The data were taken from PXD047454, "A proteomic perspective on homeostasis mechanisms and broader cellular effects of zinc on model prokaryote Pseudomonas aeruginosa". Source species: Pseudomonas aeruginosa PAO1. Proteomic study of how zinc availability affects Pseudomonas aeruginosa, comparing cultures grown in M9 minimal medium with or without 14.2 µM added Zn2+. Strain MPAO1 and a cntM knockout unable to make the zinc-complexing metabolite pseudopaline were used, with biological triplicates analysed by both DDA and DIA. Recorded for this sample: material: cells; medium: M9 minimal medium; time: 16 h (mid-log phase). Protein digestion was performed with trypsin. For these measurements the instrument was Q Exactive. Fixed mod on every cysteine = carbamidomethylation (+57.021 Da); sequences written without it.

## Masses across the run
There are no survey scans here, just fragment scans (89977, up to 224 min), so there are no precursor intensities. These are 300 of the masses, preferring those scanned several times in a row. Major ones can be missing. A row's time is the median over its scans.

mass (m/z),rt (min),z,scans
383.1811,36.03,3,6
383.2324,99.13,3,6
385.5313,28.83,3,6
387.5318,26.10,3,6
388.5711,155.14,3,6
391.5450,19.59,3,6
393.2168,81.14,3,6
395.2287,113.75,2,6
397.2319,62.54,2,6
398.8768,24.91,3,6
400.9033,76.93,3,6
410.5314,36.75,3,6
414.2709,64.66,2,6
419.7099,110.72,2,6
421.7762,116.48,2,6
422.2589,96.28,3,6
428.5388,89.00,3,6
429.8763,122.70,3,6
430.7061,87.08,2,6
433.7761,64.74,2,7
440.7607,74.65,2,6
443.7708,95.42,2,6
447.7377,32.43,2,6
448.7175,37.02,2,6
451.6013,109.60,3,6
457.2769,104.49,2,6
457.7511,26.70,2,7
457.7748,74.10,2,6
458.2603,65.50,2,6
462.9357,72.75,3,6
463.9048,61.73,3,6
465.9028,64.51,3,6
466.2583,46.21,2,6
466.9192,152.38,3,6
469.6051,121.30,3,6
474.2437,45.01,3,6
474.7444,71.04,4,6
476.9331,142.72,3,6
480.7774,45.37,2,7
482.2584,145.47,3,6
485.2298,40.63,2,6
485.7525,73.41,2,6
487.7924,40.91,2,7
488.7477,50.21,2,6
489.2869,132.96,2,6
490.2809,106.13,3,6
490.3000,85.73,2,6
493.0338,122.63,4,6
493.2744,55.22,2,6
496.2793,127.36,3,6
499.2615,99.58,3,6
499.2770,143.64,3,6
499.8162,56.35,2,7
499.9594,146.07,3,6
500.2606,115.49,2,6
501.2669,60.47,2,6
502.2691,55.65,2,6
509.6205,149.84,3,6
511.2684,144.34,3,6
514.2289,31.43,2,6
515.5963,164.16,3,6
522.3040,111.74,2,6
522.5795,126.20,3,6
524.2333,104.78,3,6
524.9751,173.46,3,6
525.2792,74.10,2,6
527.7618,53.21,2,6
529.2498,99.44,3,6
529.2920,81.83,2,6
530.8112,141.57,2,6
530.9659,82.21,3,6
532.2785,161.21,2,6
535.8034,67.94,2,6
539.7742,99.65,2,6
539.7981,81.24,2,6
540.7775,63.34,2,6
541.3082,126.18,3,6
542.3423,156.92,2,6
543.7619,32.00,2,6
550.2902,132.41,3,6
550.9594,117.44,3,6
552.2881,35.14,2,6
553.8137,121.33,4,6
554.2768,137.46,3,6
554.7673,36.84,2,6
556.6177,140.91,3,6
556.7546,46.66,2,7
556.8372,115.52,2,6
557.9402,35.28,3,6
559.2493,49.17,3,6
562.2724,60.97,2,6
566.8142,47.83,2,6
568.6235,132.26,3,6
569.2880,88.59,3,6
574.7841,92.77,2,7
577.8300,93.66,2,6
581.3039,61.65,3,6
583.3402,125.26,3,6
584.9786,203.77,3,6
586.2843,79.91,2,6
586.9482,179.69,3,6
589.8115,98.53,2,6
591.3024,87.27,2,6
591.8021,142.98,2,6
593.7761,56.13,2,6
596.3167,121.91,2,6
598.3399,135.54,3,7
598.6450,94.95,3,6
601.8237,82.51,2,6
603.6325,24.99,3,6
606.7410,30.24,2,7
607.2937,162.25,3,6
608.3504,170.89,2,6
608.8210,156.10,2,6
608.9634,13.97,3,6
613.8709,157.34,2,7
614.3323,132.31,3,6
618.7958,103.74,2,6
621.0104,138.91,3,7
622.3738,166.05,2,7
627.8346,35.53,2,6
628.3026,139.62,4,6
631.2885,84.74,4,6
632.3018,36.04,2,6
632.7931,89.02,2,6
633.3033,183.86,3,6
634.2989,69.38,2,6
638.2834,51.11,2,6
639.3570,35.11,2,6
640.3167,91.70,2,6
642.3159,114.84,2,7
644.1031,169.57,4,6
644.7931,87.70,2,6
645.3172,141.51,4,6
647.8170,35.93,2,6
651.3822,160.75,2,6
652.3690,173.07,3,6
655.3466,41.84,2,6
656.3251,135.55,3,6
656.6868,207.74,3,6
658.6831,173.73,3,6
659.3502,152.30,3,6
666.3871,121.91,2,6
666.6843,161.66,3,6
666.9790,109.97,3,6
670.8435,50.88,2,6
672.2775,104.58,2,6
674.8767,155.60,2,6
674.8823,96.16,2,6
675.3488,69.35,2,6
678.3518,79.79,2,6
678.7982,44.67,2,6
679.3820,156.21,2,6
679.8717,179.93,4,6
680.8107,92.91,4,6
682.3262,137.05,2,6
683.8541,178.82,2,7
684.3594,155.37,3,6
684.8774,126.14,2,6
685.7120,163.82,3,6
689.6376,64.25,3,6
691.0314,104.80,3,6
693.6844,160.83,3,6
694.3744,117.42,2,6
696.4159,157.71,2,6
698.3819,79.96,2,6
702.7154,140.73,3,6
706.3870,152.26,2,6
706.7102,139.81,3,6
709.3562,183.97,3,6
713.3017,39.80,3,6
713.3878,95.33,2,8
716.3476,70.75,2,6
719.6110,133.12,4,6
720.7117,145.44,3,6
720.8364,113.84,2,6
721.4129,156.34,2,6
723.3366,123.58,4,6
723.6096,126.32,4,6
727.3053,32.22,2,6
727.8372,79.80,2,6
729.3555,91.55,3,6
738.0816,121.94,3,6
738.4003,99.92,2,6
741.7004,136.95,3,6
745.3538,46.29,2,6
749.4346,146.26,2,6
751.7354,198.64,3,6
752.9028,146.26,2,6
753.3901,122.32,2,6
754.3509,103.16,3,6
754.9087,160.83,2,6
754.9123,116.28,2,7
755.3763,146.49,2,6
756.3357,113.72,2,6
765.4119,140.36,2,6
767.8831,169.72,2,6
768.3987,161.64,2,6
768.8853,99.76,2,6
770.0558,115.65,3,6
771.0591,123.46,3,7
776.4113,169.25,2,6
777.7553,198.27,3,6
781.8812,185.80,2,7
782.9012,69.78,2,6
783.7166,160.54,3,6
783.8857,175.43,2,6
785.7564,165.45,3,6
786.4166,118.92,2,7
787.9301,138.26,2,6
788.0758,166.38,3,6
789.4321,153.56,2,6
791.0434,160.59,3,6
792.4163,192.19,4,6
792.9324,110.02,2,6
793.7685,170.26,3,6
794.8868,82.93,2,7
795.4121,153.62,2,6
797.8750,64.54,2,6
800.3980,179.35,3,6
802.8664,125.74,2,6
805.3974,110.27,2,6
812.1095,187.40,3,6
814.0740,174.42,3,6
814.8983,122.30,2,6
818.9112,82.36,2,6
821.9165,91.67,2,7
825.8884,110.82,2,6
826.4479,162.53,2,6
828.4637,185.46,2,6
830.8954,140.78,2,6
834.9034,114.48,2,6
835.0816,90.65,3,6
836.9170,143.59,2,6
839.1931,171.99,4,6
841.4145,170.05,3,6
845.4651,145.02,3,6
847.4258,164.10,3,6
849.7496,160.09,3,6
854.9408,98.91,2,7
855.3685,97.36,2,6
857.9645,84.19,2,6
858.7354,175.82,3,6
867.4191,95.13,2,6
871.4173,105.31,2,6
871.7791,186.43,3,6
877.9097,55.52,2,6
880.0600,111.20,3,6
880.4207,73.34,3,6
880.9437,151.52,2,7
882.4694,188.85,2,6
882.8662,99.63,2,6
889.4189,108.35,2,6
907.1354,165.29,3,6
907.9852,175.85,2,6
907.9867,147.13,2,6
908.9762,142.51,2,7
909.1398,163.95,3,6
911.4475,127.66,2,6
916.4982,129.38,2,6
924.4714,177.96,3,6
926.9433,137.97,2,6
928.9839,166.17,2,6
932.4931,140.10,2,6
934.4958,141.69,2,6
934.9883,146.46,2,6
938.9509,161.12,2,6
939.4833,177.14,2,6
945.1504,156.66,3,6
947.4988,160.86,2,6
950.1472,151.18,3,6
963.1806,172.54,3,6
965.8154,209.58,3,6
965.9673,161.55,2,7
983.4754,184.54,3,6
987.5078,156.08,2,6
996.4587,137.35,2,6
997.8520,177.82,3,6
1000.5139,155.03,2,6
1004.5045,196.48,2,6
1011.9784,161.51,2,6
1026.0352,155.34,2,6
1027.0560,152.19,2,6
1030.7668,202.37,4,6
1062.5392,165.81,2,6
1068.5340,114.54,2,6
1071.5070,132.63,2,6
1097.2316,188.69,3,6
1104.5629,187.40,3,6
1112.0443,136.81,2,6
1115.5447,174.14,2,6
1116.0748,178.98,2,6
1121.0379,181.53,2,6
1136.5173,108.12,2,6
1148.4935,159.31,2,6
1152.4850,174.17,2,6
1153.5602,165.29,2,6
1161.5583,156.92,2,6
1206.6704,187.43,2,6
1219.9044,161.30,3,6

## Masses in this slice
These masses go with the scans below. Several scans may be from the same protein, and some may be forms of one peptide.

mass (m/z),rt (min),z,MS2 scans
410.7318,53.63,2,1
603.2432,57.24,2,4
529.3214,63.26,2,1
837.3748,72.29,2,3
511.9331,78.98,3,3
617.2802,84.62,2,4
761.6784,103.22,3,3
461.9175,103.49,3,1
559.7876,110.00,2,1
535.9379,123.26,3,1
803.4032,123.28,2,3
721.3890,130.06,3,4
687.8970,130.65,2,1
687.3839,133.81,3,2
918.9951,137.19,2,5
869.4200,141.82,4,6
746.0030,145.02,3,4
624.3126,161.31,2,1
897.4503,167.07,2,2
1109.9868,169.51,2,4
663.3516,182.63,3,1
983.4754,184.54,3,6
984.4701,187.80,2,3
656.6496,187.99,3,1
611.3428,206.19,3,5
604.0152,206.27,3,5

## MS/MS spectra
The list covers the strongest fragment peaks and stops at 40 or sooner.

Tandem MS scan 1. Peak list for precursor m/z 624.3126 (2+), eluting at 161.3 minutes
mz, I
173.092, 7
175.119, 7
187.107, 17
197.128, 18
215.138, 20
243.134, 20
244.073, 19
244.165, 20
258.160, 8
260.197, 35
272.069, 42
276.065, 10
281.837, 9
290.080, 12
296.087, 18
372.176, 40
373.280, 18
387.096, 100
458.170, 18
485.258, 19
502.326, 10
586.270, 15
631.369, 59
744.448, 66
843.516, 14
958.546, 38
Assignments: internal IE-CO (215.138), internal IE (243.134), y2 (260.197), b2-H2O (272.069), internal CD (276.065), b2 (290.080), internal IEE (372.176), y3 (373.280), b3-H2O (387.096), internal IEEI (485.258), y4 (502.326), y5 (631.369), y6 (744.448), y7 (843.516), y8 (958.546)
Assignment: ECDVIEEILK
Est. probability: 0.99
Source protein: Alcohol dehydrogenase (Zn-dependent) (PA2119, Q9I1Z6)

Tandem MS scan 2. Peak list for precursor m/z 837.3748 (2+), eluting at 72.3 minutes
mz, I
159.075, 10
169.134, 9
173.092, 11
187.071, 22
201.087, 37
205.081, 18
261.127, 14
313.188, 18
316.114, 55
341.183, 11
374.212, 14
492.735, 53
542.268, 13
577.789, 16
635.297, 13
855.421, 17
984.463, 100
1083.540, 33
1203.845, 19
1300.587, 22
Assignments: internal AE-CO (173.092), y2-H2O (187.071), internal AE (201.087), y2 (205.081), a4 (313.188), y3-H2O (316.114), b4 (341.183), b10++ (492.735), b11++ (542.268), b12++ (577.789), b13++ (635.297), b9 (855.421), b10 (984.463), b11 (1083.540)
Assignment: SGPVKADAEEVADAEAD
Est. probability: 0.90
Source protein: Protein RecA (recA, P08280)

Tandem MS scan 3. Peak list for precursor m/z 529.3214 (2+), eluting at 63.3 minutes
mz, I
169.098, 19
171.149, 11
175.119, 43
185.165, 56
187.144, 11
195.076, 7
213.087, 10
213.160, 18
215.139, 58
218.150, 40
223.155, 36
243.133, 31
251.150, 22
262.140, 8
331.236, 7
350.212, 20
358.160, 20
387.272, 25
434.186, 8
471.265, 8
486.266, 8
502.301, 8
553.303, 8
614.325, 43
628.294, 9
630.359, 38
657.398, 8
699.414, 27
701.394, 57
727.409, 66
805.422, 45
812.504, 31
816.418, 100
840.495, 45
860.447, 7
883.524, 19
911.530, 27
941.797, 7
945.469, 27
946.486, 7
Assignments: a2 (187.144), b2 (215.139), y2 (218.150), y3 (331.236), b4 (486.266), b5 (614.325), a6 (699.414), b6 (727.409), a7 (812.504), b7 (840.495), b8 (911.530)
Assignment: TIRDQLLAK
Est. probability: 0.99
Source protein: Protein RecA (recA, P08280)
Another precursor seems to contribute: LEDAGADIVR [z=2] - y1 (175.119), b2 (243.133), b3 (358.160), y3 (387.272), y4 (502.301), y6 (630.359), y7 (701.394), y8 (816.418), y9 (945.469)

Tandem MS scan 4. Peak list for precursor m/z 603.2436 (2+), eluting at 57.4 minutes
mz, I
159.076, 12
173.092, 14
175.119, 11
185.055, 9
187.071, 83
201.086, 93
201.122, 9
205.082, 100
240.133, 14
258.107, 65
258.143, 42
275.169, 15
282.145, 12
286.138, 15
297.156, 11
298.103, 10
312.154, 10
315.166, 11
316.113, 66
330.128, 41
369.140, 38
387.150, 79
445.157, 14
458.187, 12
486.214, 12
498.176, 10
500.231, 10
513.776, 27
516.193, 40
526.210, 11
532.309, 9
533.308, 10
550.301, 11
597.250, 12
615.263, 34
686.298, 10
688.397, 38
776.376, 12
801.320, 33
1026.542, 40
Against scan 2, this peptide measures about 468.26 Da lighter. Recurring here: that scan's y2. Shifted by that mass: that scan's b9 to 387.150 (b4 here), b10 to 516.193 (b5 here), b11 to 615.263 (b6 here).
Assignments: a2 (159.076), internal AE-CO (173.092), b2 (187.071), internal AE (201.086), y2 (205.082), b3 (258.107), internal VAD (286.138), y3-H2O (316.113), internal AEE (330.128), b4-H2O (369.140), b4 (387.150), internal DAEE (445.157), b5 (516.193), b6-H2O (597.250), b6 (615.263), b7 (686.298), b8 (801.320)
Assignment: ADAEEVADAEAD
Est. probability: 0.99
Source protein: Protein RecA (recA, P08280)

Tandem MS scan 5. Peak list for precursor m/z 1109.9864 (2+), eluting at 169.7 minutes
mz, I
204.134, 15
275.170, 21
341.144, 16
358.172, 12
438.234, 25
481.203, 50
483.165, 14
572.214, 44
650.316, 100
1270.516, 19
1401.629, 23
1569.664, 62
Assignments: y2 (204.134), y3 (275.170), b4 (341.144), y4 (438.234), b5-H2O (483.165), b6 (572.214), y6 (650.316), b12 (1270.516), y13 (1401.629), b15 (1569.664)
Assignment: (pyro)-QGATCAFVDAEHALDPDYAGK
Est. probability: 0.90
Source protein: Protein RecA (recA, P08280)

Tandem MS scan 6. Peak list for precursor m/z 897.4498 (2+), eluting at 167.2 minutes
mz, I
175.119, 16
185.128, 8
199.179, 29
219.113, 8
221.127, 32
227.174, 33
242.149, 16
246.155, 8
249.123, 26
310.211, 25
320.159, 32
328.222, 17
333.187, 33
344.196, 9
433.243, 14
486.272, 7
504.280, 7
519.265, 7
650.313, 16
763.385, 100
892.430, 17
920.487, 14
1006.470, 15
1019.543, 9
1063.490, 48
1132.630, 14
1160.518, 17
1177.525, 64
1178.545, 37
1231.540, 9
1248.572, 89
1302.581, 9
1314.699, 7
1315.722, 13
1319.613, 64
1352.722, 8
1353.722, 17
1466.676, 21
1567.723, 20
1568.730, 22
Assignments: y1 (175.119), a2 (199.179), internal FA (219.113), internal TF-CO (221.127), b2 (227.174), y2 (246.155), internal TF (249.123), b3-H2O (310.211), internal TFA (320.159), b3 (328.222), y3 (333.187), internal LTFA (433.243), y4 (519.265), y6 (763.385), y7 (892.430), y8 (1006.470), y9 (1063.490), y10-NH3 (1160.518), y10 (1177.525), y11-NH3 (1231.540), y11 (1248.572), y12-NH3 (1302.581), y12 (1319.613), y13 (1466.676), y14 (1567.723), y14 iso1 (1568.730)
Assignment: LLTFAANGNEPFWSAR
Est. probability: 0.99
Source protein: Lipoprotein (PA1064, Q9I4R0)

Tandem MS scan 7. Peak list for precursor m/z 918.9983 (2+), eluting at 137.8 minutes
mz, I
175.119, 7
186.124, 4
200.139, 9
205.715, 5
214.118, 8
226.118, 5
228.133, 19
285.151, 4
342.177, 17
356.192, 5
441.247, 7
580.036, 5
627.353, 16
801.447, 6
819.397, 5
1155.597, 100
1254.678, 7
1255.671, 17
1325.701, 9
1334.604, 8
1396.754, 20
Assignments: y1 (175.119), internal NV-CO (186.124), a2 (200.139), internal NV (214.118), internal PQ (226.118), b2 (228.133), b3 (342.177), internal NVAA (356.192), b4 (441.247), y7 (801.447), y10 (1155.597), y11 (1254.678), y12 (1325.701), y13 (1396.754)
Assignment: NINVAAVPQEPLESLSR
Est. probability: 0.99
Source protein: YaeQ family protein (PA3726, Q9HXR6)

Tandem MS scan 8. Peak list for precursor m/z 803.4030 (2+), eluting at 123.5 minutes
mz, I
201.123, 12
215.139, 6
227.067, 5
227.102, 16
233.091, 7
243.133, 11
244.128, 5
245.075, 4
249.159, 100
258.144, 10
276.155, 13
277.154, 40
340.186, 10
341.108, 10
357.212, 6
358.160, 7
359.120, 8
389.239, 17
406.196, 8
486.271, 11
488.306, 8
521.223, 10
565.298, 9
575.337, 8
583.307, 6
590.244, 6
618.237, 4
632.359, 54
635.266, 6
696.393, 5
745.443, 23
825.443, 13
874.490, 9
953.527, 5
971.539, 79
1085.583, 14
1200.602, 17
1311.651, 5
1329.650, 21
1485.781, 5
Assignments: internal LE-CO (215.139), internal ED-H2O (227.067), internal PE (227.102), internal LE (243.133), internal GSV (244.128), internal ED (245.075), a2 (249.159), y2-H2O (258.144), y2 (276.155), b2 (277.154), internal PEI (340.186), internal EDN-H2O (341.108), internal IGSV (357.212), internal LED (358.160), internal EDN (359.120), y3 (389.239), b3 (406.196), y9++ (486.271), y4 (488.306), b4 (521.223), y5 (575.337), internal PEIGSV (583.307), b5-NH3 (618.237), y6 (632.359), b5 (635.266), y7 (745.443), y8 (874.490), y9-H2O (953.527), y9 (971.539), y10 (1085.583), y11 (1200.602), y12-H2O (1311.651), y12 (1329.650)
Assignment: YLEDNPEIGSVLEK
Est. probability: 0.99
Source protein: Protein RecA (recA, P08280)

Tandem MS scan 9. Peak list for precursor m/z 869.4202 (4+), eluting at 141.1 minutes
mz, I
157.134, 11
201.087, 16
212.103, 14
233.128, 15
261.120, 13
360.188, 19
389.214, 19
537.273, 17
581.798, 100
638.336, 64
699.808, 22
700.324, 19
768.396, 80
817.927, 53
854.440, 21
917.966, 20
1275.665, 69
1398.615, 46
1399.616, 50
Assignments: internal AE (201.087), internal PN (212.103), b4-NH3++ (233.128), internal PY (261.120), internal PYV (360.188), y4 (389.214), b9-H2O++ (537.273), b10++ (581.798), b11++ (638.336), y14++ (699.808), b13++ (768.396), b14++ (817.927), b16++ (917.966), b11 (1275.665), y14 (1398.615), y14 iso1 (1399.616)
Assignment: LDRPEHETLALPYVAEELPNGSTSYSSEANGK
Est. probability: 0.60
Source protein: Lipoprotein (PA1064, Q9I4R0), if the peptide is right

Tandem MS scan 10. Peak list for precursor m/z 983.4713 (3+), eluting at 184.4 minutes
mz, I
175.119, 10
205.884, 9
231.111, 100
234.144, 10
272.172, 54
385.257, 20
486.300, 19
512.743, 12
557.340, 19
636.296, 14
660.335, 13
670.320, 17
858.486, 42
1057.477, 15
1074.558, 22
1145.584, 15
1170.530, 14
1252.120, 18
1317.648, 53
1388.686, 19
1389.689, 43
Assignments: none made
Assignment: no peptide assigned

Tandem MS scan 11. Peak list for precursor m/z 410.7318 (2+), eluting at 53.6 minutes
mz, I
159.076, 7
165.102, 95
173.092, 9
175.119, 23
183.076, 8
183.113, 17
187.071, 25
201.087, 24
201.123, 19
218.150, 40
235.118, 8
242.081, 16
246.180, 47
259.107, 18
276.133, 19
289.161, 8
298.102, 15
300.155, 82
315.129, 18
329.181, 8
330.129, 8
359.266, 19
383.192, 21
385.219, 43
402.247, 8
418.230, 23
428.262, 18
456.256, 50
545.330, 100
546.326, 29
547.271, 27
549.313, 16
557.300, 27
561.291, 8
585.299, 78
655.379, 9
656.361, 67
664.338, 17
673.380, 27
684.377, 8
Assignments: y2 (246.180), b2-NH3 (259.107), b2 (276.133), internal GEL (300.155), internal QGE (315.129), y3 (359.266), y5 (545.330), y6-H2O (655.379), y6-NH3 (656.361), y6 (673.380)
Assignment: FQGELVK
Est. probability: 0.90
Source protein: Lipoprotein (PA1064, Q9I4R0)
Another precursor seems to contribute: SADFIGGR [z=2] - b2 (159.076), y1 (175.119), y3 (289.161), y4 (402.247), y5 (549.313), y6 (664.338)

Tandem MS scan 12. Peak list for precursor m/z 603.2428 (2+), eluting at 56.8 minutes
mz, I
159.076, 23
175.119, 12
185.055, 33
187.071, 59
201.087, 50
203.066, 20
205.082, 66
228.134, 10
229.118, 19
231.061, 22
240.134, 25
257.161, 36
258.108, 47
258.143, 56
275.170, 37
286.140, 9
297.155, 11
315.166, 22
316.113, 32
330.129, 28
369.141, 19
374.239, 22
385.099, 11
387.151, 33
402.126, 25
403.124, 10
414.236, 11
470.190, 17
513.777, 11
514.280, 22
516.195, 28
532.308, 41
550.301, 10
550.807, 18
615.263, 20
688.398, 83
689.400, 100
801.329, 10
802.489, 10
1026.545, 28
Same precursor as scan 4. The peaks in common include scan 4's b2, b3, b4, b5, b6, b8 and y2.
Assignments: a2 (159.076), b2 (187.071), y2 (205.082), b3 (258.108), internal VAD (286.140), y3-H2O (316.113), internal AEE (330.129), b4-H2O (369.141), b4 (387.151), b5 (516.195), b6 (615.263), b8 (801.329)
Assignment: ADAEEVADAEAD
Est. probability: 0.99
Source protein: Protein RecA (recA, P08280)
Another precursor seems to contribute: DDNGIGVSAVQK [z=2] - b2 (231.061), y2 (275.170), y3 (374.239), b4 (402.126), y5 (532.308), y7 (688.398)

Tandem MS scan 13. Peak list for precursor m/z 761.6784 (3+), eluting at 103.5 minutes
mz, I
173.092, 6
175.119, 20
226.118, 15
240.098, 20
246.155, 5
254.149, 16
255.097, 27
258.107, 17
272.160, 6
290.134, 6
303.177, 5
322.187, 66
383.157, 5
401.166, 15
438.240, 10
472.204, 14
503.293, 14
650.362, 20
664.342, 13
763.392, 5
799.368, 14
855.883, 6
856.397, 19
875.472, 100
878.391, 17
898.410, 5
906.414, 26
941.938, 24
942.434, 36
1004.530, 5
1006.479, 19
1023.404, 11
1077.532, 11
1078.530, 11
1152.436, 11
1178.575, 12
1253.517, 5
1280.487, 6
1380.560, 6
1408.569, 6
Assignments: none made
Assignment: unidentified

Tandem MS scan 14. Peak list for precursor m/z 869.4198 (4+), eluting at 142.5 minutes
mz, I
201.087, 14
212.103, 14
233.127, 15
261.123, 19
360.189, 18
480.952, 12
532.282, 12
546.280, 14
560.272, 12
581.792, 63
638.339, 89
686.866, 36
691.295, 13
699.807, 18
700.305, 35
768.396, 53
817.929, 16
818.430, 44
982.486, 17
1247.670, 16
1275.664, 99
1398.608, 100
Assignments: internal AE (201.087), internal PN (212.103), b4-NH3++ (233.127), internal PY (261.123), internal PYV (360.189), b9++ (546.280), internal PYVAE (560.272), b10++ (581.792), b11++ (638.339), b12++ (686.866), y14-NH3++ (691.295), y14++ (699.807), b13++ (768.396), b14++ (817.929), b17++ (982.486), a11 (1247.670), b11 (1275.664), y14 (1398.608)
Assignment: LDRPEHETLALPYVAEELPNGSTSYSSEANGK
Est. probability: 0.90
Source protein: Lipoprotein (PA1064, Q9I4R0)

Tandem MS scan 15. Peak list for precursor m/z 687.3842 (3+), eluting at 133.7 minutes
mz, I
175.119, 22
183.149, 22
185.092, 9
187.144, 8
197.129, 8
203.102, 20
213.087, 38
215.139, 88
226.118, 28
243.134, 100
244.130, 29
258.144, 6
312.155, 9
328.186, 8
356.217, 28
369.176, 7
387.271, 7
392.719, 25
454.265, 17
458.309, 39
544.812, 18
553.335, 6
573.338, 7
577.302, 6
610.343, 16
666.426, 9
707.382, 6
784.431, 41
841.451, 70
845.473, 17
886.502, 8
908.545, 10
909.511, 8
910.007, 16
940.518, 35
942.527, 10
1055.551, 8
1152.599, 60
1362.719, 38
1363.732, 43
Assignments: y1 (175.119), internal PD-CO (185.092), internal PD (213.087), a2 (215.139), b2 (243.134), internal DK (244.130), internal PDV (312.155), internal LVD (328.186), b3 (356.217), internal PDVG (369.176), y3 (387.271), y7++ (392.719), internal DKPI (454.265), y4 (458.309), y5 (573.338), y7 (784.431), y8 (841.451), b8 (908.545), y17++ (909.511), y17++ iso1 (910.007), y9 (940.518), y10 (1055.551), y11 (1152.599)
Assignment: IELVDKPIPDVGPNDALVR
Est. probability: 0.99
Source protein: Alcohol dehydrogenase (Zn-dependent) (PA2119, Q9I1Z6)

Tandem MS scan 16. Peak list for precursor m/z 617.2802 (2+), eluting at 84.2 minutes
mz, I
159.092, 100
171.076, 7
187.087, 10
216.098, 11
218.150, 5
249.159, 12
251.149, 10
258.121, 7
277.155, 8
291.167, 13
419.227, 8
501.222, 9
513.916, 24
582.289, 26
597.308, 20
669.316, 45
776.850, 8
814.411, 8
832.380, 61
Assignments: immonium W (159.092), b3 (216.098), y3 (291.167), y4 (419.227), y8-NH3++ (501.222), y5 (582.289), y6 (669.316), y7 (832.380)
Assignment: SGAWYSYQGSK
Est. probability: 0.99
Source protein: Protein RecA (recA, P08280)

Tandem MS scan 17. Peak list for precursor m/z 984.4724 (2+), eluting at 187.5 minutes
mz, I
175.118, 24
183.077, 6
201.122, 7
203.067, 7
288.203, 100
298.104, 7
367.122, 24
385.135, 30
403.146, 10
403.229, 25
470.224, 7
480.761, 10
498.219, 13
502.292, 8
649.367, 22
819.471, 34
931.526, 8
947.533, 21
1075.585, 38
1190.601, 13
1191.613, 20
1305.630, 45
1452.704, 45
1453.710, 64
Assignments: y1 (175.118), b2-H2O (183.077), internal SL (201.122), internal DS (203.067), y2 (288.203), b3-H2O (298.104), b4-H2O (385.135), b4 (403.146), y3 (403.229), b5-H2O (498.219), y4 (502.292), y5 (649.367), y7 (819.471), y8 (947.533), y10 (1075.585), y11 (1190.601), y12 (1305.630), y13 (1452.704), y13 iso1 (1453.710)
Assignment: EADSLFDDGAQGLFVDLR
Est. probability: 0.99
Source protein: Lipoprotein (PA1064, Q9I4R0)

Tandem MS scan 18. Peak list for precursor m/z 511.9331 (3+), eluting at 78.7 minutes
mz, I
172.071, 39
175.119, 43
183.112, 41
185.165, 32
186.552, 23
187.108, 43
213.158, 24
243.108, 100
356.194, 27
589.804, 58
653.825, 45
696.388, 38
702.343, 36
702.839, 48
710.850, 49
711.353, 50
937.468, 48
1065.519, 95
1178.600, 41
Assignments: internal NG (172.071), internal NGA (243.108), b4 (356.194), y9++ (589.804), y11++ (653.825), y12-NH3++ (702.343), y12-NH3++ iso1 (702.839), y12++ (710.850), y12++ iso1 (711.353), y7 (937.468), y8 (1065.519), y9 (1178.600)
Assignment: INGALQFRPCTEK
Est. probability: 0.90
Source protein: Lipoprotein (PA1064, Q9I4R0)

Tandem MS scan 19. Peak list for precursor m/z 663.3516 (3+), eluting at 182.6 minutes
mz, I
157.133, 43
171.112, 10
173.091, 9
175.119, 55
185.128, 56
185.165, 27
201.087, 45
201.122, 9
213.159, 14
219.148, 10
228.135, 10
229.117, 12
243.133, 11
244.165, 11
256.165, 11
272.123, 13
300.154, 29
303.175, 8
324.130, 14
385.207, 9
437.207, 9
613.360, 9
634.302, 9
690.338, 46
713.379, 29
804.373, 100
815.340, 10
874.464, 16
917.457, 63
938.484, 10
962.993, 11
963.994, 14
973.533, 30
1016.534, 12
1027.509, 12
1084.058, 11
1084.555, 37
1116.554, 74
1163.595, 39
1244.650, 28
Assignments: none made
Assignment: unknown
Seems to contain ions of: EKLDNLIFVINCNLQR [z=3] - y1 (175.119), y5 (690.338), b6 (713.379), y6 (804.373), y7 (917.457), b8 (973.533), y8 (1016.534), y9 (1163.595)

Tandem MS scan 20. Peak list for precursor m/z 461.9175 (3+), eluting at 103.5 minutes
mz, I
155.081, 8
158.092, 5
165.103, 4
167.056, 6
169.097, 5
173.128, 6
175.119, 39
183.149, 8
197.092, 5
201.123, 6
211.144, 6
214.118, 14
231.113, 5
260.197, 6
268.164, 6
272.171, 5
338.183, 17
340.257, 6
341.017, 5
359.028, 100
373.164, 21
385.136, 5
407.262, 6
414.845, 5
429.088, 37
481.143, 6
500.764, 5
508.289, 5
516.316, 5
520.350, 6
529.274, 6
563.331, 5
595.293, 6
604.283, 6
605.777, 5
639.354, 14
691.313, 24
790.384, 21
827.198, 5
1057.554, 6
Assignments: y1-NH3 (158.092), y1 (175.119), b2-NH3 (197.092), b2 (214.118), internal LGP (268.164), y2 (338.183), y8++ (500.764), y9++ (529.274), y4 (604.283), y5 (691.313), y6 (790.384), y9 (1057.554)
Assignment: VNLGPLVSHEYR
Est. probability: 0.99
Source protein: Alcohol dehydrogenase (Zn-dependent) (PA2119, Q9I1Z6)

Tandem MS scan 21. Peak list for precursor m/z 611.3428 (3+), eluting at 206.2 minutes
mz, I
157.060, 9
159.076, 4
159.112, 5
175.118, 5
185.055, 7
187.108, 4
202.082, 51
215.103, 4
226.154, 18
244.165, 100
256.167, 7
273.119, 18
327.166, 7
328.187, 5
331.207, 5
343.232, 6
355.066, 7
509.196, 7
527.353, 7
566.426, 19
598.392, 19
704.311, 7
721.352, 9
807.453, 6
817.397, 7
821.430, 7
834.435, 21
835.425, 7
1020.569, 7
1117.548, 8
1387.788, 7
Assignments: internal SV-CO (159.112), b2-NH3 (185.055), internal SV (187.108), b2 (202.082), internal VD (215.103), y2-H2O (226.154), y2 (244.165), internal AAL (256.167), b3 (273.119), internal IVD (328.187), y3 (343.232), b5 (509.196), y5 (527.353), y6 (598.392), b7 (721.352), y16-NH3++ (807.453), b8-NH3 (817.397), b8 (834.435), b11-H2O (1117.548)
Assignment: SNAVDVIIVDSVAALVPK with a sodium ion in place of a proton (+21.982 Da); the site is not settled
Est. probability: 0.90
Source protein: Protein RecA (recA, P08280)

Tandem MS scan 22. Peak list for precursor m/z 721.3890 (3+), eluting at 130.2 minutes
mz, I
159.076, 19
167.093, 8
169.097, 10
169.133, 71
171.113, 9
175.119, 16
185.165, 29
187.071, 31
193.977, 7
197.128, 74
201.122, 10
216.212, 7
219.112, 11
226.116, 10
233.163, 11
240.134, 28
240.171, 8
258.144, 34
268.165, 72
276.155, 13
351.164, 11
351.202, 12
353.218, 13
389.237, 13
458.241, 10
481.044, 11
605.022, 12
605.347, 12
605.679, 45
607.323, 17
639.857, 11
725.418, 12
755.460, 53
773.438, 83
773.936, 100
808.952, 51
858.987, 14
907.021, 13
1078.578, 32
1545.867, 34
Assignments: a2 (159.076), b2 (187.071), internal APG (226.116), y2-H2O (258.144), internal PVA (268.165), y2 (276.155), y3 (389.237), y12++ (639.857), y7 (755.460), y15++ (773.438), y15++ iso1 (773.936), y16++ (808.952), y18++ (907.021), y10 (1078.578), y15 (1545.867)
Assignment: GEYPVAPGLTVGHEPVGIIEK
Est. probability: 0.90
Source protein: Alcohol dehydrogenase (Zn-dependent) (PA2119, Q9I1Z6)

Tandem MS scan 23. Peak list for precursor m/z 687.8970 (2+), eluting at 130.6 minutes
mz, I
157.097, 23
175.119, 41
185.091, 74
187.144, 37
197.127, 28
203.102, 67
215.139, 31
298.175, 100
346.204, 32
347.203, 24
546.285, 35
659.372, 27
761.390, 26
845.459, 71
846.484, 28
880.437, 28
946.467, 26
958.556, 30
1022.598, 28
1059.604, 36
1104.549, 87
Assignments: b2-H2O (185.091), internal TL-CO (187.144), internal TL-H2O (197.127), b2 (203.102), internal TL (215.139), b3-H2O (298.175), y3 (346.204), y5 (546.285), y6 (659.372), y8 (845.459), y9 (958.556), y10 (1059.604)
Assignment: TTLTLSVIAEAQK
Est. probability: 0.99
Source protein: Protein RecA (recA, P08280)

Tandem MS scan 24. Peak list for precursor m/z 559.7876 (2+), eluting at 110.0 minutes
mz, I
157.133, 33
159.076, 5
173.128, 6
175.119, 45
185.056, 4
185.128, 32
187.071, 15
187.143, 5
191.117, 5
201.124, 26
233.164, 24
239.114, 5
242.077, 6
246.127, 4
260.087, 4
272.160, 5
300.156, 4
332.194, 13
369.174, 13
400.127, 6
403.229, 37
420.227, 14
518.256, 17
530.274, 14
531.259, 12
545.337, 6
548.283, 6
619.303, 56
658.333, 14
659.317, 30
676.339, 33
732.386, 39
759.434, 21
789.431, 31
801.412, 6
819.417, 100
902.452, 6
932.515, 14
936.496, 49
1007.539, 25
Assignments: a2 (159.076), internal IS-CO (173.128), y1 (175.119), b2 (187.071), internal IS (201.124), a3 (272.160), b3 (300.156), b4-H2O (369.174), y3 (403.229), y4 (518.256), y5 (619.303), y6 (732.386), y7-H2O (801.412), y7 (819.417)
Assignment: ADISLTDLDR
Est. probability: 0.99
Source protein: YaeQ family protein (PA3726, Q9HXR6)

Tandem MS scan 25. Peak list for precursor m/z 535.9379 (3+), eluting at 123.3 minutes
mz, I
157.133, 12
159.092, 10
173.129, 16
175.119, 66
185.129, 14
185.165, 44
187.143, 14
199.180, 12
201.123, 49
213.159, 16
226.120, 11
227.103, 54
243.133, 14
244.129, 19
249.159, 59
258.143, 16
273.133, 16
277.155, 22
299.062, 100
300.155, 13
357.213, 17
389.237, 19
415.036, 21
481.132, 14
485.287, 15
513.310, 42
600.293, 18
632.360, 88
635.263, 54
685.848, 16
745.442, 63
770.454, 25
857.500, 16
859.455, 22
The same neutral mass as scan 8, at another charge and at about the same time. The peaks in common include that scan's b2, b5, y3, y6 and y7.
Assignments: internal GSV (244.129), a2 (249.159), y2-H2O (258.143), b2 (277.155), internal EIG (300.155), internal IGSV (357.213), y3 (389.237), y6 (632.360), b5 (635.263), y7 (745.442)
Assignment: YLEDNPEIGSVLEK
Est. probability: 0.90
Source protein: Protein RecA (recA, P08280)

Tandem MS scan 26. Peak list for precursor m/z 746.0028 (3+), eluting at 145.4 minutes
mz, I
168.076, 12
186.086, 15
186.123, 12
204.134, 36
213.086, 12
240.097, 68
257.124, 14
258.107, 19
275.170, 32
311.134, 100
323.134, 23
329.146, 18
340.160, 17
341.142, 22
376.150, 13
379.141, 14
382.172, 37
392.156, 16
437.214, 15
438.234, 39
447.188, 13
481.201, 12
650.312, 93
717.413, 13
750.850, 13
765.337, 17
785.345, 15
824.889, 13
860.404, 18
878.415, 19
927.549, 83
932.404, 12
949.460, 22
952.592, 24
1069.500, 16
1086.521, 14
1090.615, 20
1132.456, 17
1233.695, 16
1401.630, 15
Relative to scan 5, the neutral mass is about 17.03 Da heavier. Shared peaks include that scan's y2, y3, y4, y6 and y13.
Assignments: b2-H2O (168.076), b2 (186.086), y2-H2O (186.123), y2 (204.134), internal DP (213.086), b3-NH3 (240.097), b3 (257.124), y3 (275.170), b4-H2O (340.160), b4-NH3 (341.142), internal PDY (376.150), internal CAF (379.141), internal HALD (437.214), y4 (438.234), internal PDYA (447.188), y6 (650.312), y14++ (750.850), y7 (765.337), y8-H2O (860.404), y8 (878.415), y9 (949.460), y10-NH3 (1069.500), y10 (1086.521), y13 (1401.630)
Assignment: QGATCAFVDAEHALDPDYAGK
Est. probability: 0.99
Source protein: Protein RecA (recA, P08280)
Another precursor seems to contribute: EQAAYPLASLVEAK [z=2] - b2 (258.107), b3 (329.146), y7 (717.413), y9 (927.549), y10 (1090.615)

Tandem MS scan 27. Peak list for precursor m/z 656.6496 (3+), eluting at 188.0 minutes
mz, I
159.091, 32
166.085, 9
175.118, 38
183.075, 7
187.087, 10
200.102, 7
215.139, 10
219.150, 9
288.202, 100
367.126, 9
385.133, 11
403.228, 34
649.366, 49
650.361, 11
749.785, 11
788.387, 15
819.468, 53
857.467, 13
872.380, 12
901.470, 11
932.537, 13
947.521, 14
The same neutral mass as scan 17, in a different charge state and at about the same time. Recurring here: that scan's y1, y2, y3, y5, y7 and y8.
Assignments: y1 (175.118), b2-H2O (183.075), internal AQ (200.102), y2 (288.202), b4-H2O (385.133), y3 (403.228), y5 (649.366), y7 (819.468), y8 (947.521)
Assignment: EADSLFDDGAQGLFVDLR
Est. probability: 0.90
Source protein: Lipoprotein (PA1064, Q9I4R0)

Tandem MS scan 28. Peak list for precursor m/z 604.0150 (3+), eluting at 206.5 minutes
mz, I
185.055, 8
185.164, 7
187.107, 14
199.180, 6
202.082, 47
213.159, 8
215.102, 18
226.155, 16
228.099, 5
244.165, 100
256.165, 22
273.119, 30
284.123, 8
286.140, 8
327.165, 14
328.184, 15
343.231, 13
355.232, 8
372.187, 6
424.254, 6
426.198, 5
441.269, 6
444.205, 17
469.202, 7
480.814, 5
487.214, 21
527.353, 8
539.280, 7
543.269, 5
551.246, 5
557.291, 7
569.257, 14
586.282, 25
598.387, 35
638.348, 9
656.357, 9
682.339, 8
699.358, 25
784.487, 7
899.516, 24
Compared with scan 21, the neutral mass is about 21.98 Da lighter. The peaks in common include that scan's b2, b3, y2, y3, y5 and y6. Shifted by that mass: that scan's b5 to 487.214, b7 to 699.358.
Assignments: b2-NH3 (185.055), internal VI-CO (185.164), internal SV (187.107), b2 (202.082), internal VI (213.159), internal VD (215.102), y2-H2O (226.155), y2 (244.165), internal AAL (256.165), b3 (273.119), internal AVD (286.140), internal DVI (328.184), y3 (343.231), internal VAAL (355.232), b4 (372.187), internal DVII (441.269), b5-H2O (469.202), b5 (487.214), y5 (527.353), b6-NH3 (569.257), b6 (586.282), y6 (598.387), b7-NH3 (682.339), b7 (699.358), y8 (784.487), y9 (899.516)
Assignment: SNAVDVIIVDSVAALVPK
Est. probability: 0.99
Source protein: Protein RecA (recA, P08280)

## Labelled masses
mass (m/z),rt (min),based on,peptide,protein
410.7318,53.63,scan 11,FQGELVK,Lipoprotein (Q9I4R0)
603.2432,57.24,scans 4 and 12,ADAEEVADAEAD,recA
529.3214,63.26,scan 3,TIRDQLLAK,recA
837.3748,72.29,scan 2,SGPVKADAEEVADAEAD,recA
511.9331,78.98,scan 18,INGALQFRPCTEK,Lipoprotein (Q9I4R0)
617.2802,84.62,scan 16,SGAWYSYQGSK,recA
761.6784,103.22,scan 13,unassigned,-
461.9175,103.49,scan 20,VNLGPLVSHEYR,Alcohol dehydrogenase (Zn-dependent) (Q9I1Z6)
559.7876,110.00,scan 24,ADISLTDLDR,YaeQ family protein (Q9HXR6)
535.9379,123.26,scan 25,YLEDNPEIGSVLEK,recA
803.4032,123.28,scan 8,YLEDNPEIGSVLEK,recA
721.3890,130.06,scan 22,GEYPVAPGLTVGHEPVGIIEK,Alcohol dehydrogenase (Zn-dependent) (Q9I1Z6)
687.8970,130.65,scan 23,TTLTLSVIAEAQK,recA
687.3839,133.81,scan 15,IELVDKPIPDVGPNDALVR,Alcohol dehydrogenase (Zn-dependent) (Q9I1Z6)
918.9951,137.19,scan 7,NINVAAVPQEPLESLSR,YaeQ family protein (Q9HXR6)
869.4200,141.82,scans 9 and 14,LDRPEHETLALPYVAEELPNGSTSYSSEANGK,Lipoprotein (Q9I4R0)
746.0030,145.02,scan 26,QGATCAFVDAEHALDPDYAGK,recA
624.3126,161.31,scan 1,ECDVIEEILK,Alcohol dehydrogenase (Zn-dependent) (Q9I1Z6)
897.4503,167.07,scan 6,LLTFAANGNEPFWSAR,Lipoprotein (Q9I4R0)
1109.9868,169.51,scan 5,(pyro)-QGATCAFVDAEHALDPDYAGK,recA
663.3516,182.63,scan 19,unassigned,-
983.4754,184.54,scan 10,unassigned,-
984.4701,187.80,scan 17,EADSLFDDGAQGLFVDLR,Lipoprotein (Q9I4R0)
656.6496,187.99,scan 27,EADSLFDDGAQGLFVDLR,Lipoprotein (Q9I4R0)
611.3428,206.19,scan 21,"SNAVDVIIVDSVAALVPK, carrying a sodium ion in place of a proton (+21.982 Da) at an undetermined site",recA
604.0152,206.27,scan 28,SNAVDVIIVDSVAALVPK,recA

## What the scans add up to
- Scans 1, 15, 20 and 22: 4 peptides of Alcohol dehydrogenase (Zn-dependent) (PA2119, Q9I1Z6). These scans cover residues 16-34, 50-70, 237-246 and 329-340 of its 366 residues.
- Scans 2, 3, 4, 5, 8, 12, 16, 21, 23, 25, 26 and 28: 8 peptides of Protein RecA (recA, P08280). These scans cover residues 72-105, 134-151, 286-296 and 307-346 of its 346 residues.
- Scans 6, 11, 14, 17, 18 and 27: 5 peptides of Lipoprotein (PA1064, Q9I4R0). These scans cover residues 34-53, 69-86, 123-138 and 146-177 of its 221 residues. Scan 9 may belong here too.
- Scans 7 and 24: 2 peptides of YaeQ family protein (PA3726, Q9HXR6). These scans cover residues 10-19 and 126-142 of its 179 residues.